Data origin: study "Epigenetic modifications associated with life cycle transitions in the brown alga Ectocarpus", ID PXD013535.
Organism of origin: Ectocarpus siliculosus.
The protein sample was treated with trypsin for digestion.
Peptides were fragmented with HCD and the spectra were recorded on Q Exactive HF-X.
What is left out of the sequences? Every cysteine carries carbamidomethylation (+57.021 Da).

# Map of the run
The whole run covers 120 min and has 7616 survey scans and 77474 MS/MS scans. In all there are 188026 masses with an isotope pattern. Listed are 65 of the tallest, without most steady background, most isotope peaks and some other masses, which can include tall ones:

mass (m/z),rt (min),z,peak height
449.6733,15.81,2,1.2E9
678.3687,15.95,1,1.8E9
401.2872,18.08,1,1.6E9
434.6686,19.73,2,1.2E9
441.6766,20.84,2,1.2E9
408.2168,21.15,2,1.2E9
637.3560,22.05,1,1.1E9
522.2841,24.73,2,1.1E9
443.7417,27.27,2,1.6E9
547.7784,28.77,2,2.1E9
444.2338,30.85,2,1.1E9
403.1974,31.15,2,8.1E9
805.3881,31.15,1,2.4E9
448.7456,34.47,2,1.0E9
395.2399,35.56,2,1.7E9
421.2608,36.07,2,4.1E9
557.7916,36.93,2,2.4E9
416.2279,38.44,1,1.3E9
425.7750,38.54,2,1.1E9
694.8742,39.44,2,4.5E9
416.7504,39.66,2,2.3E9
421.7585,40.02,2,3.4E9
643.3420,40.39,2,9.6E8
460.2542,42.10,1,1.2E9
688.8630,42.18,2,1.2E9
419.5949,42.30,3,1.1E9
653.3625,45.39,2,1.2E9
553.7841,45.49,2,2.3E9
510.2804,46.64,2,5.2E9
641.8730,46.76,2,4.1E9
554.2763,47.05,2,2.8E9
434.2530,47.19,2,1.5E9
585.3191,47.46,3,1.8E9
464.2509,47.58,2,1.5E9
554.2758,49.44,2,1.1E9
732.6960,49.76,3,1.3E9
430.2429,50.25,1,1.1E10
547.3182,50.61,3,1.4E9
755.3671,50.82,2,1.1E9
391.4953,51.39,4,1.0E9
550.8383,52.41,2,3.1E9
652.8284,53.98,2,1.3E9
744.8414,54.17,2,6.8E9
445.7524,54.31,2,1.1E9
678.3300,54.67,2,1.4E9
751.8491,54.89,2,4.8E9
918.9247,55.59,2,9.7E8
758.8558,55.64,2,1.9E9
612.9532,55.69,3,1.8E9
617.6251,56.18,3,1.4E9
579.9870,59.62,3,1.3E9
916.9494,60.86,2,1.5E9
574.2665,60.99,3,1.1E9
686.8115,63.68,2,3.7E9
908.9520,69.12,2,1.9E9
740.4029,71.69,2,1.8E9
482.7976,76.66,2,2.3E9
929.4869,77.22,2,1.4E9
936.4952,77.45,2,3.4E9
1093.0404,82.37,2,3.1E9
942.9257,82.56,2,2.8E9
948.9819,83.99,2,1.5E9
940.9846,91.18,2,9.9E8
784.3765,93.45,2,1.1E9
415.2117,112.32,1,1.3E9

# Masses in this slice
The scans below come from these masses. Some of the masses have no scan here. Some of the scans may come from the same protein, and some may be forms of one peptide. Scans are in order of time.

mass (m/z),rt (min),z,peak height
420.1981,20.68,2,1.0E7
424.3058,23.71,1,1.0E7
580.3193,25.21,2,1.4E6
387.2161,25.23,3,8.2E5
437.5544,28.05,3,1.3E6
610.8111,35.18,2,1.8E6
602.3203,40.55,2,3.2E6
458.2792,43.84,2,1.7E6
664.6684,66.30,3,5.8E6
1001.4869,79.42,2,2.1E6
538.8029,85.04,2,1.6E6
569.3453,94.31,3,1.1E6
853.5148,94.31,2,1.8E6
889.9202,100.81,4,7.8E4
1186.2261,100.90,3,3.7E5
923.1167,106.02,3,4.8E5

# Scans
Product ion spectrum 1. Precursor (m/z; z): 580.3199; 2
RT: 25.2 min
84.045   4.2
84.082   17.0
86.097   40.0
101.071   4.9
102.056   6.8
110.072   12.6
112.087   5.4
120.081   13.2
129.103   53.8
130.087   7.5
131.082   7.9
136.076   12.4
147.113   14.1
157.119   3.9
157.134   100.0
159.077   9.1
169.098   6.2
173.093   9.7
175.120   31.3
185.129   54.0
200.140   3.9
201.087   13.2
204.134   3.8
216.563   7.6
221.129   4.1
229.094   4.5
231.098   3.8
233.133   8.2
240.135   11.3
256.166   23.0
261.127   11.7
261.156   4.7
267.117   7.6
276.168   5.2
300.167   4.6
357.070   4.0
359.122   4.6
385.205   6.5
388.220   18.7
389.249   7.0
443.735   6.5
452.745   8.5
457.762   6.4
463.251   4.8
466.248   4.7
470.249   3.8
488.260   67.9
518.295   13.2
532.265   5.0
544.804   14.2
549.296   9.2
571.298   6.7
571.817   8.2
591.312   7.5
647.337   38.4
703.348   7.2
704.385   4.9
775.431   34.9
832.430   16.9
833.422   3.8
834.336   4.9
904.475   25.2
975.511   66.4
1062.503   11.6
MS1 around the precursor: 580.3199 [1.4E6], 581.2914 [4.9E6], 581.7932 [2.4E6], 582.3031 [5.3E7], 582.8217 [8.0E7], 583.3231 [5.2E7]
Suggested sequence: AIAEKEELTR
Estimated confidence: near certain, 99%
Fragment matches: 84.045 [E-H2O immonium] | 84.082 [K-NH3 immonium] | 86.097 [L/I immonium] | 102.056 [E immonium] | 112.087 [R-NH3 immonium] | 157.134 [a2] | 173.093 [internal-AE-CO] | 175.120 [y1] | 185.129 [b2] | 201.087 [internal-AE] | 256.166 [b3] | 276.168 [y2] | 385.205 [b4] | 388.220 [y6++] | 389.249 [y3] | 443.735 [y7-H2O++] | 452.745 [y7++] | 488.260 [y8++] | 518.295 [y4] | 544.804 [y9++] | 647.337 [y5] | 775.431 [y6] | 904.475 [y7] | 975.511 [y8]

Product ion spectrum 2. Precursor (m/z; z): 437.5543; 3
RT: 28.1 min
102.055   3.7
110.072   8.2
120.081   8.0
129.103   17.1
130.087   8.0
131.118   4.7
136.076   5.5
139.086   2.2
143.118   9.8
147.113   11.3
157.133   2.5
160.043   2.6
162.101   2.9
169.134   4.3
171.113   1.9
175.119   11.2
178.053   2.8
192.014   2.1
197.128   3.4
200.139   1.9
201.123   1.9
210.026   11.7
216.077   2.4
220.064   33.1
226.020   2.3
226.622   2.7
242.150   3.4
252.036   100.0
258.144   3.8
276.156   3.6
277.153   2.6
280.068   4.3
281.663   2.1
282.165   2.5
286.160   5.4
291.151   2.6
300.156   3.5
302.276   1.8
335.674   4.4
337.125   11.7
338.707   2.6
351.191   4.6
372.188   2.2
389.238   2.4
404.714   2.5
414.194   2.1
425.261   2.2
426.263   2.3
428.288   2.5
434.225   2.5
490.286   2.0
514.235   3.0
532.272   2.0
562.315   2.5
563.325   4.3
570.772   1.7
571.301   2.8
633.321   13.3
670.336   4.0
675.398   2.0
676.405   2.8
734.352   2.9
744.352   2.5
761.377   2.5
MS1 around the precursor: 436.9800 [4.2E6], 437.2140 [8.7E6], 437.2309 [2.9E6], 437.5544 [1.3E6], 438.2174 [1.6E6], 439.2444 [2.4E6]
Suggested sequence: GIIAESHFDHGK
Estimated confidence: very likely, 90%
Fragment matches: 102.055 [E immonium] | 110.072 [H immonium] | 120.081 [F immonium] | 129.103 [y1-H2O] | 130.087 [y1-NH3] | 143.118 [a2] | 147.113 [y1] | 171.113 [b2] | 414.194 [y7++] | 514.235 [y9++] | 570.772 [y10++]

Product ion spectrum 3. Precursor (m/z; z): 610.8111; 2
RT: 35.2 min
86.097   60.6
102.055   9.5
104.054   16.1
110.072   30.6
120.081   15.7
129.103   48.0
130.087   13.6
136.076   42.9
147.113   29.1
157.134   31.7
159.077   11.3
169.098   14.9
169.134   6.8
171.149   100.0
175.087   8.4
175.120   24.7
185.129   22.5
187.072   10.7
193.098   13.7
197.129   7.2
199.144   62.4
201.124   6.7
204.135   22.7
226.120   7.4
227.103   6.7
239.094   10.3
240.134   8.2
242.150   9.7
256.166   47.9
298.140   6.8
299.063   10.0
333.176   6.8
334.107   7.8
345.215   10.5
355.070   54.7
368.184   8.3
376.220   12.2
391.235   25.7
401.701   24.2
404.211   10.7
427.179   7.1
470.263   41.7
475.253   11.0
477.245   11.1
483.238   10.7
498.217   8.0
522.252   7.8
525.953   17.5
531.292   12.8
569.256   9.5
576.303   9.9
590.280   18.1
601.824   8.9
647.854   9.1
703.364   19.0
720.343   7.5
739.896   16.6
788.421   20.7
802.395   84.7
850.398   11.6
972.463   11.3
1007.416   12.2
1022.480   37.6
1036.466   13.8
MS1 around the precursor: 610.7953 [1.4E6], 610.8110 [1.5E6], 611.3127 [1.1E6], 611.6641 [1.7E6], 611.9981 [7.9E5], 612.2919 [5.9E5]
Suggested sequence: VVGYPEAEAASK
Estimated confidence: near certain, 99%
Fragment matches: 102.055 [E immonium] | 129.103 [y1-H2O] | 130.087 [y1-NH3] | 136.076 [Y immonium] | 147.113 [y1] | 171.149 [a2] | 199.144 [b2] | 256.166 [b3] | 298.140 [internal-PEA] | 376.220 [y4] | 401.701 [y8++] | 483.238 [y9++] | 498.217 [internal-PEAEA] | 569.256 [internal-PEAEAA] | 576.303 [y6] | 802.395 [y8] | 1022.480 [y10]
Likely co-fragmented peptide: LAGEM[Oxidation]LDAAEGK, 2+, precursor 610.80. Ions: 185.129 [b2] | 204.135 [y2] | 242.150 [b3] | 333.176 [y3] | 475.253 [y5] | 590.280 [y6] | 703.364 [y7] | 850.398 [y8] | 1036.466 [y10]

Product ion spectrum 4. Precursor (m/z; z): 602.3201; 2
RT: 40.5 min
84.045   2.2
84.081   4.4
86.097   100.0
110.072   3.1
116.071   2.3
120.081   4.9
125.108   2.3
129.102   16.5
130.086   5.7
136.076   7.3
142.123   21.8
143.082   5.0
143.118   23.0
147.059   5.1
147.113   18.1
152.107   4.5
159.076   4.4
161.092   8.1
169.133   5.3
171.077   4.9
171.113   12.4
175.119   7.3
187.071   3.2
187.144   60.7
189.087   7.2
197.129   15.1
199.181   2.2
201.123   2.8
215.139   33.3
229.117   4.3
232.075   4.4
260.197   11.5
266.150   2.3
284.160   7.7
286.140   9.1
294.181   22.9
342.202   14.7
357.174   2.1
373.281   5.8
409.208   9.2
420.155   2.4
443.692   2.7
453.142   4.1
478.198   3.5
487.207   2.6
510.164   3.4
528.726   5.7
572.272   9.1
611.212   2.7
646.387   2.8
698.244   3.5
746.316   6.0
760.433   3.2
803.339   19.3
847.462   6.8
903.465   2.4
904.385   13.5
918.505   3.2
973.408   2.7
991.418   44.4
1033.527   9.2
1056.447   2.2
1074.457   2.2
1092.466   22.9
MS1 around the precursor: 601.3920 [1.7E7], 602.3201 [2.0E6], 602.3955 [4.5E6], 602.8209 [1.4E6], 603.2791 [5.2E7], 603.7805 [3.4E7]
Suggested sequence: AVDASNSSLLAR
Estimated confidence: near certain, 99%
Fragment matches: 86.097 [L/I immonium] | 143.118 [a2] | 171.113 [b2] | 175.119 [y1] | 286.140 [b3] | 357.174 [b4] | 646.387 [y6] | 760.433 [y7] | 847.462 [y8] | 918.505 [y9] | 1033.527 [y10]

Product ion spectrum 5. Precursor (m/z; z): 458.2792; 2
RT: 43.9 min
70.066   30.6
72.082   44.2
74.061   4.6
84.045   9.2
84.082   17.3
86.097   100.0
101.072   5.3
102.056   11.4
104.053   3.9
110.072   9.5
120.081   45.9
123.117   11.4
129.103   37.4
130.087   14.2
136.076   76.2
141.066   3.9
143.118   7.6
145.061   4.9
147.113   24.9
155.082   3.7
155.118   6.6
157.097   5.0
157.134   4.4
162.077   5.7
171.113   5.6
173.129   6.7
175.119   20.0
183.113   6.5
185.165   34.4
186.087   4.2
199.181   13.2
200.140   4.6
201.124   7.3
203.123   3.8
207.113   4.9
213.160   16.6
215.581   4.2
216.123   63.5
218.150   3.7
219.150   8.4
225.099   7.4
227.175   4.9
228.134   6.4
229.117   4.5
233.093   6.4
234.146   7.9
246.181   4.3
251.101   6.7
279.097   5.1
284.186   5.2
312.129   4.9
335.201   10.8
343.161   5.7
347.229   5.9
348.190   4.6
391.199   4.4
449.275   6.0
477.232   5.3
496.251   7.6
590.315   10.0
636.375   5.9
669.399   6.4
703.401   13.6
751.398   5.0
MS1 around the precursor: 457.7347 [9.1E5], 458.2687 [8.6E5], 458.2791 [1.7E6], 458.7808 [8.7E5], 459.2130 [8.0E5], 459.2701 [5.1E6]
Suggested sequence: VLLLENSK
Estimated confidence: near certain, 99%
Fragment matches: 72.082 [V immonium] | 84.045 [E-H2O immonium] | 84.082 [K-NH3 immonium] | 86.097 [L/I immonium] | 102.056 [E immonium] | 129.103 [y1-H2O] | 130.087 [y1-NH3] | 147.113 [y1] | 185.165 [a2] | 213.160 [b2] | 234.146 [y2] | 348.190 [y3] | 449.275 [parent-H2O++] | 477.232 [y4] | 590.315 [y5] | 703.401 [y6]

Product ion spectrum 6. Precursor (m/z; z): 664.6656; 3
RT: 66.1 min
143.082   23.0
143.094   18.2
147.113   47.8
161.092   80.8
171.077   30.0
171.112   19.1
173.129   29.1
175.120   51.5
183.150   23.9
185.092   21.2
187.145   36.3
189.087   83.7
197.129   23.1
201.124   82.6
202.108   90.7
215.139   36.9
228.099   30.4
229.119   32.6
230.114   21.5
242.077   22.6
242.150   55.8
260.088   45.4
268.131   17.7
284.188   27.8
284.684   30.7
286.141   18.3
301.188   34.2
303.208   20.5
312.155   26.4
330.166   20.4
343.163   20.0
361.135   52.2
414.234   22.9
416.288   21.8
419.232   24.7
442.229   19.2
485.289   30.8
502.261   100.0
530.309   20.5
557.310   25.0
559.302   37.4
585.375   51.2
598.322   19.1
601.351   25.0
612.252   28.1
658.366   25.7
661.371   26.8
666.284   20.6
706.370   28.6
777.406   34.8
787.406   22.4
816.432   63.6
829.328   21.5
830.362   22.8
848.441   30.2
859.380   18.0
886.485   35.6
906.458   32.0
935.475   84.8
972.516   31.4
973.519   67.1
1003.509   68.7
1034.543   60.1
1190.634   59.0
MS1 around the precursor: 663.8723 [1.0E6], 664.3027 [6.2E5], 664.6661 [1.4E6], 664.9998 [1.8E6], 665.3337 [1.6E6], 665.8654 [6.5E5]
Suggested sequence: TSGDPSTGVGVVSAAFHQFK
Estimated confidence: near certain, 99%
Fragment matches: 147.113 [y1] | 161.092 [a2] | 171.077 [b2-H2O] | 189.087 [b2] | 228.099 [b3-H2O] | 230.114 [internal-SAA] | 242.077 [internal-SGD-H2O] | 260.088 [internal-SGD] | 268.131 [internal-PST-H2O] | 286.141 [internal-PST] | 343.163 [internal-PSTG] | 361.135 [b4] | 442.229 [internal-PSTGV] | 559.302 [y4] | 706.370 [y5] | 777.406 [y6] | 816.432 [y16++] | 848.441 [y7] | 859.380 [b10] | 935.475 [y8] | 1034.543 [y9] | 1190.634 [y11]

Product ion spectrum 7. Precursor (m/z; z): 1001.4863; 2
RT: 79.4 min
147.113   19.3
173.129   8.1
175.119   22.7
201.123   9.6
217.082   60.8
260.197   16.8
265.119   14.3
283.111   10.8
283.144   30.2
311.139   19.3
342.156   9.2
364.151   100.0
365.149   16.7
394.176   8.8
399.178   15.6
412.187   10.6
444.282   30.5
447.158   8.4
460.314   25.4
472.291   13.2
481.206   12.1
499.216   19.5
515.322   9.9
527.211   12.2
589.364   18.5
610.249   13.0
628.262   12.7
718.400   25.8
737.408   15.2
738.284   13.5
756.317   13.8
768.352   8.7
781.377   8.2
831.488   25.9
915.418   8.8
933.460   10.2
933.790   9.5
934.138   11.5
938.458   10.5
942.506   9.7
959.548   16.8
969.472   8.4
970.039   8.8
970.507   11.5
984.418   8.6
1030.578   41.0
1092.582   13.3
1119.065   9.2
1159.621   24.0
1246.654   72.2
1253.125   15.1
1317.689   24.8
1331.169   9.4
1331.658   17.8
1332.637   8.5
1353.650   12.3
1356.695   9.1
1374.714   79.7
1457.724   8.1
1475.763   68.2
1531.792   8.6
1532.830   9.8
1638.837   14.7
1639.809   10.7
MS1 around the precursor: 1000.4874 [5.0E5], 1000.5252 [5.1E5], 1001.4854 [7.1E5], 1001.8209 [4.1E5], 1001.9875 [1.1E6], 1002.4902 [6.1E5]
Suggested sequence: TDFYTGASEAQLEESLLK
Estimated confidence: near certain, 99%
Fragment matches: 147.113 [y1] | 173.129 [internal-SL-CO] | 201.123 [internal-SL] | 217.082 [b2] | 260.197 [y2] | 265.119 [internal-YT] | 283.144 [internal-FY-CO] | 311.139 [internal-FY] | 364.151 [b3] | 394.176 [internal-FYT-H2O] | 412.187 [internal-FYT] | 460.314 [y4] | 499.216 [a4] | 527.211 [b4] | 610.249 [b5-H2O] | 628.262 [b5] | 718.400 [y6] | 756.317 [b7] | 831.488 [y7] | 942.506 [y8-NH3] | 959.548 [y8] | 1030.578 [y9] | 1159.621 [y10] | 1246.654 [y11] | 1317.689 [y12] | 1356.695 [y13-H2O] | 1374.714 [y13] | 1475.763 [y14] | 1638.837 [y15]

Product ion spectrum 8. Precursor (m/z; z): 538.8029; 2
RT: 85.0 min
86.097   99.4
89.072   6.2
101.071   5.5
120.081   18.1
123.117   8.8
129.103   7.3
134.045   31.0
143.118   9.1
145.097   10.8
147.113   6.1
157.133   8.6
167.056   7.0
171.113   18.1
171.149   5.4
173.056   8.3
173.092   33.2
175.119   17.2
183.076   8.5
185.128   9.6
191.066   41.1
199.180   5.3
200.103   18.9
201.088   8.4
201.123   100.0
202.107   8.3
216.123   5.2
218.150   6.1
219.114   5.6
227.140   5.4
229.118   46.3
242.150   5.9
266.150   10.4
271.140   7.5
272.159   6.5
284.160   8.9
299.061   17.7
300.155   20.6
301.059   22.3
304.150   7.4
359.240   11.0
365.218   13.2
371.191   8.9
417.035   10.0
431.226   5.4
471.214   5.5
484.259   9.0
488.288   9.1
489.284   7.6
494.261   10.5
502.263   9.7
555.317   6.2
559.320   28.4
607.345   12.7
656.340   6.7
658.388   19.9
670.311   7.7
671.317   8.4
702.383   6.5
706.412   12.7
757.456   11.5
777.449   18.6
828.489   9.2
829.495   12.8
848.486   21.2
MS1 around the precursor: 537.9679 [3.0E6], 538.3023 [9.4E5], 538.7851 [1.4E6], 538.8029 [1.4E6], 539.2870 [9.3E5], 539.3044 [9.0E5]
Suggested sequence: DLAAVLEFAK
Estimated confidence: near certain, 99%
Fragment matches: 86.097 [L/I immonium] | 120.081 [F immonium] | 129.103 [y1-H2O] | 143.118 [internal-AV-CO] | 147.113 [y1] | 157.133 [internal-LA-CO] | 171.113 [internal-AV] | 185.128 [internal-LA] | 201.123 [a2] | 218.150 [y2] | 219.114 [internal-FA] | 229.118 [b2] | 242.150 [internal-AAV] | 272.159 [a3] | 300.155 [b3] | 365.218 [y3] | 371.191 [b4] | 494.261 [y4] | 607.345 [y5] | 706.412 [y6] | 777.449 [y7] | 848.486 [y8]

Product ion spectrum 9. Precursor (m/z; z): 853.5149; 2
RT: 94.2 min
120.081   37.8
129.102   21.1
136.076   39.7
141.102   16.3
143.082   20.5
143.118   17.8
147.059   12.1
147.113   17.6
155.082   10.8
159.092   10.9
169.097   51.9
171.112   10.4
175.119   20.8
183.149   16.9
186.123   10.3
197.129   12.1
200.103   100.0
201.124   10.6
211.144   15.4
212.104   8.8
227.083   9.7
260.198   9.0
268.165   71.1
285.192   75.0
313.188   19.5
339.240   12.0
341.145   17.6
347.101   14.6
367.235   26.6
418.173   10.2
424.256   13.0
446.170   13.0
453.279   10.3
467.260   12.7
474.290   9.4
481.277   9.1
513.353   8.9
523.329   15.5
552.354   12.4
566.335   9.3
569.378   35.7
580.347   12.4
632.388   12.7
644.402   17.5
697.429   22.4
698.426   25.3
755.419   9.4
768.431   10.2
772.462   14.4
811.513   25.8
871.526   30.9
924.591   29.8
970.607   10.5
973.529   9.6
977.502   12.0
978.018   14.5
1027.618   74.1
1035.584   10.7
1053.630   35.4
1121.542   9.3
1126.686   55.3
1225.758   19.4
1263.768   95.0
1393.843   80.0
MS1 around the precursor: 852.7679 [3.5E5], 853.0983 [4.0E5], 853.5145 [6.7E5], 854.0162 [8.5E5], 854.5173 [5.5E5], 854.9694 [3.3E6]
Suggested sequence: AAGLPAVVGVVQGLDVLK
Estimated confidence: near certain, 99%
Fragment matches: 129.102 [y1-H2O] | 143.082 [b2] | 147.113 [y1] | 200.103 [b3] | 260.198 [y2] | 268.165 [internal-GLP] | 285.192 [a4] | 313.188 [b4] | 367.235 [internal-PAVV] | 424.256 [internal-PAVVG] | 474.290 [y4] | 481.277 [b6] | 523.329 [internal-PAVVGV] | 552.354 [a7] | 580.347 [b7] | 644.402 [y6] | 697.429 [y14++] | 772.462 [y7] | 871.526 [y8] | 970.607 [y9] | 1027.618 [y10] | 1126.686 [y11] | 1225.758 [y12] | 1393.843 [y14]

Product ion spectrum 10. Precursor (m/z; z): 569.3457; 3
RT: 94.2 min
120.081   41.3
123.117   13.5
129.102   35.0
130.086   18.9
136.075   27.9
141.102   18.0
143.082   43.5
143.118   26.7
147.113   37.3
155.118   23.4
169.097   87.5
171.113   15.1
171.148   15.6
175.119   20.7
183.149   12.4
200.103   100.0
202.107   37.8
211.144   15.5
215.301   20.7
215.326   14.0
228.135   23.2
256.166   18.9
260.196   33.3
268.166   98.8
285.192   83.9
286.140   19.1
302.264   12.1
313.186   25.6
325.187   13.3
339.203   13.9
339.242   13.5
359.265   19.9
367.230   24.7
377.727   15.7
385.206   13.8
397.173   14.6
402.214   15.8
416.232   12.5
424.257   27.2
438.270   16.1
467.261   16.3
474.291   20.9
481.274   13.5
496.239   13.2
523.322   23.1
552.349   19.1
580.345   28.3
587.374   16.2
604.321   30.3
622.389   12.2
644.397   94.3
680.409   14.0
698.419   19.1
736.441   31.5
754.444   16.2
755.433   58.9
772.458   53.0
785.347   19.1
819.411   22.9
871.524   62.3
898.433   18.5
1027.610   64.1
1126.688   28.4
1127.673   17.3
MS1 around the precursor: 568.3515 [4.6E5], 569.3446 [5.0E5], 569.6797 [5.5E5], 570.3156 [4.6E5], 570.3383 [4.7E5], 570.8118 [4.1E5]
Same neutral mass as scan 9, in a different charge state and at about the same time. Recurring here: that scan's y1, y2, y4, y6, y7, y8, y10 and y11.
Suggested sequence: AAGLPAVVGVVQGLDVLK
Estimated confidence: near certain, 99%
Fragment matches: 129.102 [y1-H2O] | 130.086 [y1-NH3] | 141.102 [internal-PA-CO] | 143.082 [b2] | 143.118 [internal-GL-CO] | 147.113 [y1] | 169.097 [internal-PA] | 171.113 [internal-GL] | 183.149 [internal-LP-CO] | 200.103 [b3] | 211.144 [internal-LP] | 228.135 [internal-VQ] | 256.166 [internal-VVG] | 260.196 [y2] | 268.166 [internal-GLP] | 285.192 [y5-H2O++] | 286.140 [internal-GLD] | 313.186 [b4] | 339.203 [internal-AGLP] | 359.265 [y3] | 377.727 [y7-H2O++] | 385.206 [internal-GLDV] | 424.257 [internal-PAVVG] | 474.291 [y4] | 481.274 [b6] | 523.322 [internal-PAVVGV] | 552.349 [a7] | 580.345 [b7] | 587.374 [y5] | 644.397 [y6] | 736.441 [b9] | 754.444 [y7-H2O] | 755.433 [y7-NH3] | 772.458 [y7] | 871.524 [y8] | 1027.610 [y10] | 1126.688 [y11]

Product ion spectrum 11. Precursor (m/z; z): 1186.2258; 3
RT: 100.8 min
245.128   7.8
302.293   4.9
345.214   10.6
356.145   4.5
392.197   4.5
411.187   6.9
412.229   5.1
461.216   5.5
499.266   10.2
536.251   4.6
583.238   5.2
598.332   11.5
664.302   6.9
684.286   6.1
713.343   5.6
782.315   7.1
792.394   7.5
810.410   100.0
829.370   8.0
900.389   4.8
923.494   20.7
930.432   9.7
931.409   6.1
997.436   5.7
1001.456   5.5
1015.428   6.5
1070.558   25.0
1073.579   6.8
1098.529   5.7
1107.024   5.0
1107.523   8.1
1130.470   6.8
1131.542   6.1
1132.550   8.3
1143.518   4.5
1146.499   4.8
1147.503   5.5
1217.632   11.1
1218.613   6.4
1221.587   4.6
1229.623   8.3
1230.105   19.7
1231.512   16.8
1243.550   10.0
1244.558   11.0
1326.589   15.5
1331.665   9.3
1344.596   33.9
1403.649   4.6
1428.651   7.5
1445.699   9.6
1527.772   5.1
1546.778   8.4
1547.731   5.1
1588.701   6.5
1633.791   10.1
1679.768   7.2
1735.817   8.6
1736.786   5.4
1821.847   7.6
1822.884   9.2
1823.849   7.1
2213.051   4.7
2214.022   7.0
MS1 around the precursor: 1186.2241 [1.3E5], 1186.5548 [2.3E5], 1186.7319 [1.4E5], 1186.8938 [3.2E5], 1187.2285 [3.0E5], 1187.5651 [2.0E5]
Suggested sequence: TPPDTGDFVADDLPFFSTSTNNFFIPDVSHQK
Estimated confidence: near certain, 99%
Fragment matches: 245.128 [internal-PF] | 392.197 [internal-PFF] | 411.187 [b4] | 412.229 [y3] | 499.266 [y4] | 583.238 [internal-PPDTGD] | 598.332 [y5] | 664.302 [internal-PDVSHQ] | 684.286 [b7] | 792.394 [y7-H2O] | 810.410 [y7] | 923.494 [y8] | 930.432 [b9] | 1001.456 [b10] | 1070.558 [y9] | 1098.529 [y19-NH3++] | 1107.024 [y19++] | 1107.523 [y19++ isotope] | 1217.632 [y10] | 1231.512 [b12] | 1326.589 [b13-H2O] | 1331.665 [y11] | 1344.596 [b13] | 1445.699 [y12] | 1546.778 [y13] | 1588.701 [b15] | 1633.791 [y14] | 1679.768 [y30++] | 1735.817 [b16] | 1821.847 [y16] | 2213.051 [y19]

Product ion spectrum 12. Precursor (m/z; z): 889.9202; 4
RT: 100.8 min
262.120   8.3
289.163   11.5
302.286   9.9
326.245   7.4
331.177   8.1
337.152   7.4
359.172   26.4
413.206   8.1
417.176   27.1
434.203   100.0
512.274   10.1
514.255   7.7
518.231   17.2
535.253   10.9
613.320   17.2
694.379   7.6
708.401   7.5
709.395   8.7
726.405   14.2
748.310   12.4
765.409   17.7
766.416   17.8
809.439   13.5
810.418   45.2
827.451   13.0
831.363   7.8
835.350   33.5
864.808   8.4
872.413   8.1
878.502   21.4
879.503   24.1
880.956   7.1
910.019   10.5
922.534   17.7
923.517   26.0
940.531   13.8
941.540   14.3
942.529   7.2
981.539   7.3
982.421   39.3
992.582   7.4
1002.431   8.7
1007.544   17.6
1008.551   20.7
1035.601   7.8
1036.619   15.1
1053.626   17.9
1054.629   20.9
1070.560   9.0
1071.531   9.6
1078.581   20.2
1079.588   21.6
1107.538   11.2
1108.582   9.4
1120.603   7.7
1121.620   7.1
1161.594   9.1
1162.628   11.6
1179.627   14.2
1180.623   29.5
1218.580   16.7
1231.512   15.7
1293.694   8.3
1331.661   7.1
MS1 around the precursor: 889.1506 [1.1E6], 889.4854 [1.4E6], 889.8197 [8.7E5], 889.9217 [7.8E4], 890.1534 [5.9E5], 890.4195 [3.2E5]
Same neutral mass as scan 11, in a different charge state and at about the same time. Shared peaks include that scan's b12, y7, y9 and y11.
Suggested sequence: TPPDTGDFVADDLPFFSTSTNNFFIPDVSHQK
Estimated confidence: toss-up, 60%
Fragment matches: 810.418 [y7] | 831.363 [b8] | 1070.560 [y9] | 1231.512 [b12] | 1331.661 [y11]
Likely co-fragmented peptide: TPLSDVITILPPKEEIALEATPNFG, 3+, precursor 889.15. Ions: 337.152 [y3] | 434.203 [y4] | 514.255 [b5] | 535.253 [y5] | 613.320 [b6] | 726.405 [b7] | 827.451 [b8] | 940.531 [b9] | 1053.626 [b10]

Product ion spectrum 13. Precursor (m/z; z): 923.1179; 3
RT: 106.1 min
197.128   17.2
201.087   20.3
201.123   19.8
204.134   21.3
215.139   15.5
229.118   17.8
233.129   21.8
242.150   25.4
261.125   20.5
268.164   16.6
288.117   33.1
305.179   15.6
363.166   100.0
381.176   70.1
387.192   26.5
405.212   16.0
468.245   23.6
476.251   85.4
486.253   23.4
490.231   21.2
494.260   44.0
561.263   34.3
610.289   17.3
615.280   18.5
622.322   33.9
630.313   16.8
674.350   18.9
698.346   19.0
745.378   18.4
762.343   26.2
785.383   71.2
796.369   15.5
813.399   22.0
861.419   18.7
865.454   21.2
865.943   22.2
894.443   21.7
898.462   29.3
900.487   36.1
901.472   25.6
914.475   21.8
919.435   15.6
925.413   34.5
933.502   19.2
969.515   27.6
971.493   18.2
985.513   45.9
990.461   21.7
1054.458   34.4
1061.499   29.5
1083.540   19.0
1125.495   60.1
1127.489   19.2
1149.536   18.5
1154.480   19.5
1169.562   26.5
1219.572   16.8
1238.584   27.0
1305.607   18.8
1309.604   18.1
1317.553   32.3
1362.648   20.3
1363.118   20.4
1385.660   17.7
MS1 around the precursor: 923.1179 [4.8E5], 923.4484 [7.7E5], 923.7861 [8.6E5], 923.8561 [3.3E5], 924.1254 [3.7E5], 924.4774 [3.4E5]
Suggested sequence: unassigned

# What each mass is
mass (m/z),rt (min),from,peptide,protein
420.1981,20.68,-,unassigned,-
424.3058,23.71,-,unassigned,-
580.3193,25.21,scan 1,AIAEKEELTR,Nuclear migration protein nudC (D7FU75)
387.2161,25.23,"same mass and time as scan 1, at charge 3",AIAEKEELTR,Nuclear migration protein nudC (D7FU75)
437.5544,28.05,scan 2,GIIAESHFDHGK,JmjC domain-containing protein (D7FK99)
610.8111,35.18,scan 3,VVGYPEAEAASK,JmjC domain-containing protein (D7FK99)
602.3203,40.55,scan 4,AVDASNSSLLAR,Bms1-type G domain-containing protein (D7G469)
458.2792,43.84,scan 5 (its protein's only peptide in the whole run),VLLLENSK,Methyltransferase type 11 domain-containing protein (D8LQ21) (rests on one peptide)
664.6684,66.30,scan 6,TSGDPSTGVGVVSAAFHQFK,Bms1-type G domain-containing protein (D7G469)
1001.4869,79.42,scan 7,TDFYTGASEAQLEESLLK,Nuclear migration protein nudC (D7FU75)
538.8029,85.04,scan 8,DLAAVLEFAK,Bms1-type G domain-containing protein (D7G469)
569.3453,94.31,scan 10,AAGLPAVVGVVQGLDVLK,Bms1-type G domain-containing protein (D7G469)
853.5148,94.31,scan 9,AAGLPAVVGVVQGLDVLK,Bms1-type G domain-containing protein (D7G469)
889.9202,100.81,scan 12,TPPDTGDFVADDLPFFSTSTNNFFIPDVSHQK (uncertain),"JmjC domain-containing protein (D7FK99), if the peptide is right"
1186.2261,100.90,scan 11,TPPDTGDFVADDLPFFSTSTNNFFIPDVSHQK,JmjC domain-containing protein (D7FK99)
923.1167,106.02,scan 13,unassigned,-

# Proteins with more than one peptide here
- Scans 1 and 7: 2 peptides of Nuclear migration protein nudC (Esi_0268_0008, D7FU75). These scans cover residues 39-56 and 63-72 of its 378 residues.
- Scans 2, 3 and 11: 3 peptides of JmjC domain-containing protein (Esi_0142_0060, D7FK99). These scans cover residues 14-25, 111-142 and 152-163 of its 325 residues. Scan 12 may belong here too.
- Scans 4, 6, 8, 9 and 10: 4 peptides of Bms1-type G domain-containing protein (Esi_0055_0027, D7G469). These scans cover residues 116-135, 146-155, 187-204 and 229-240 of its 840 residues.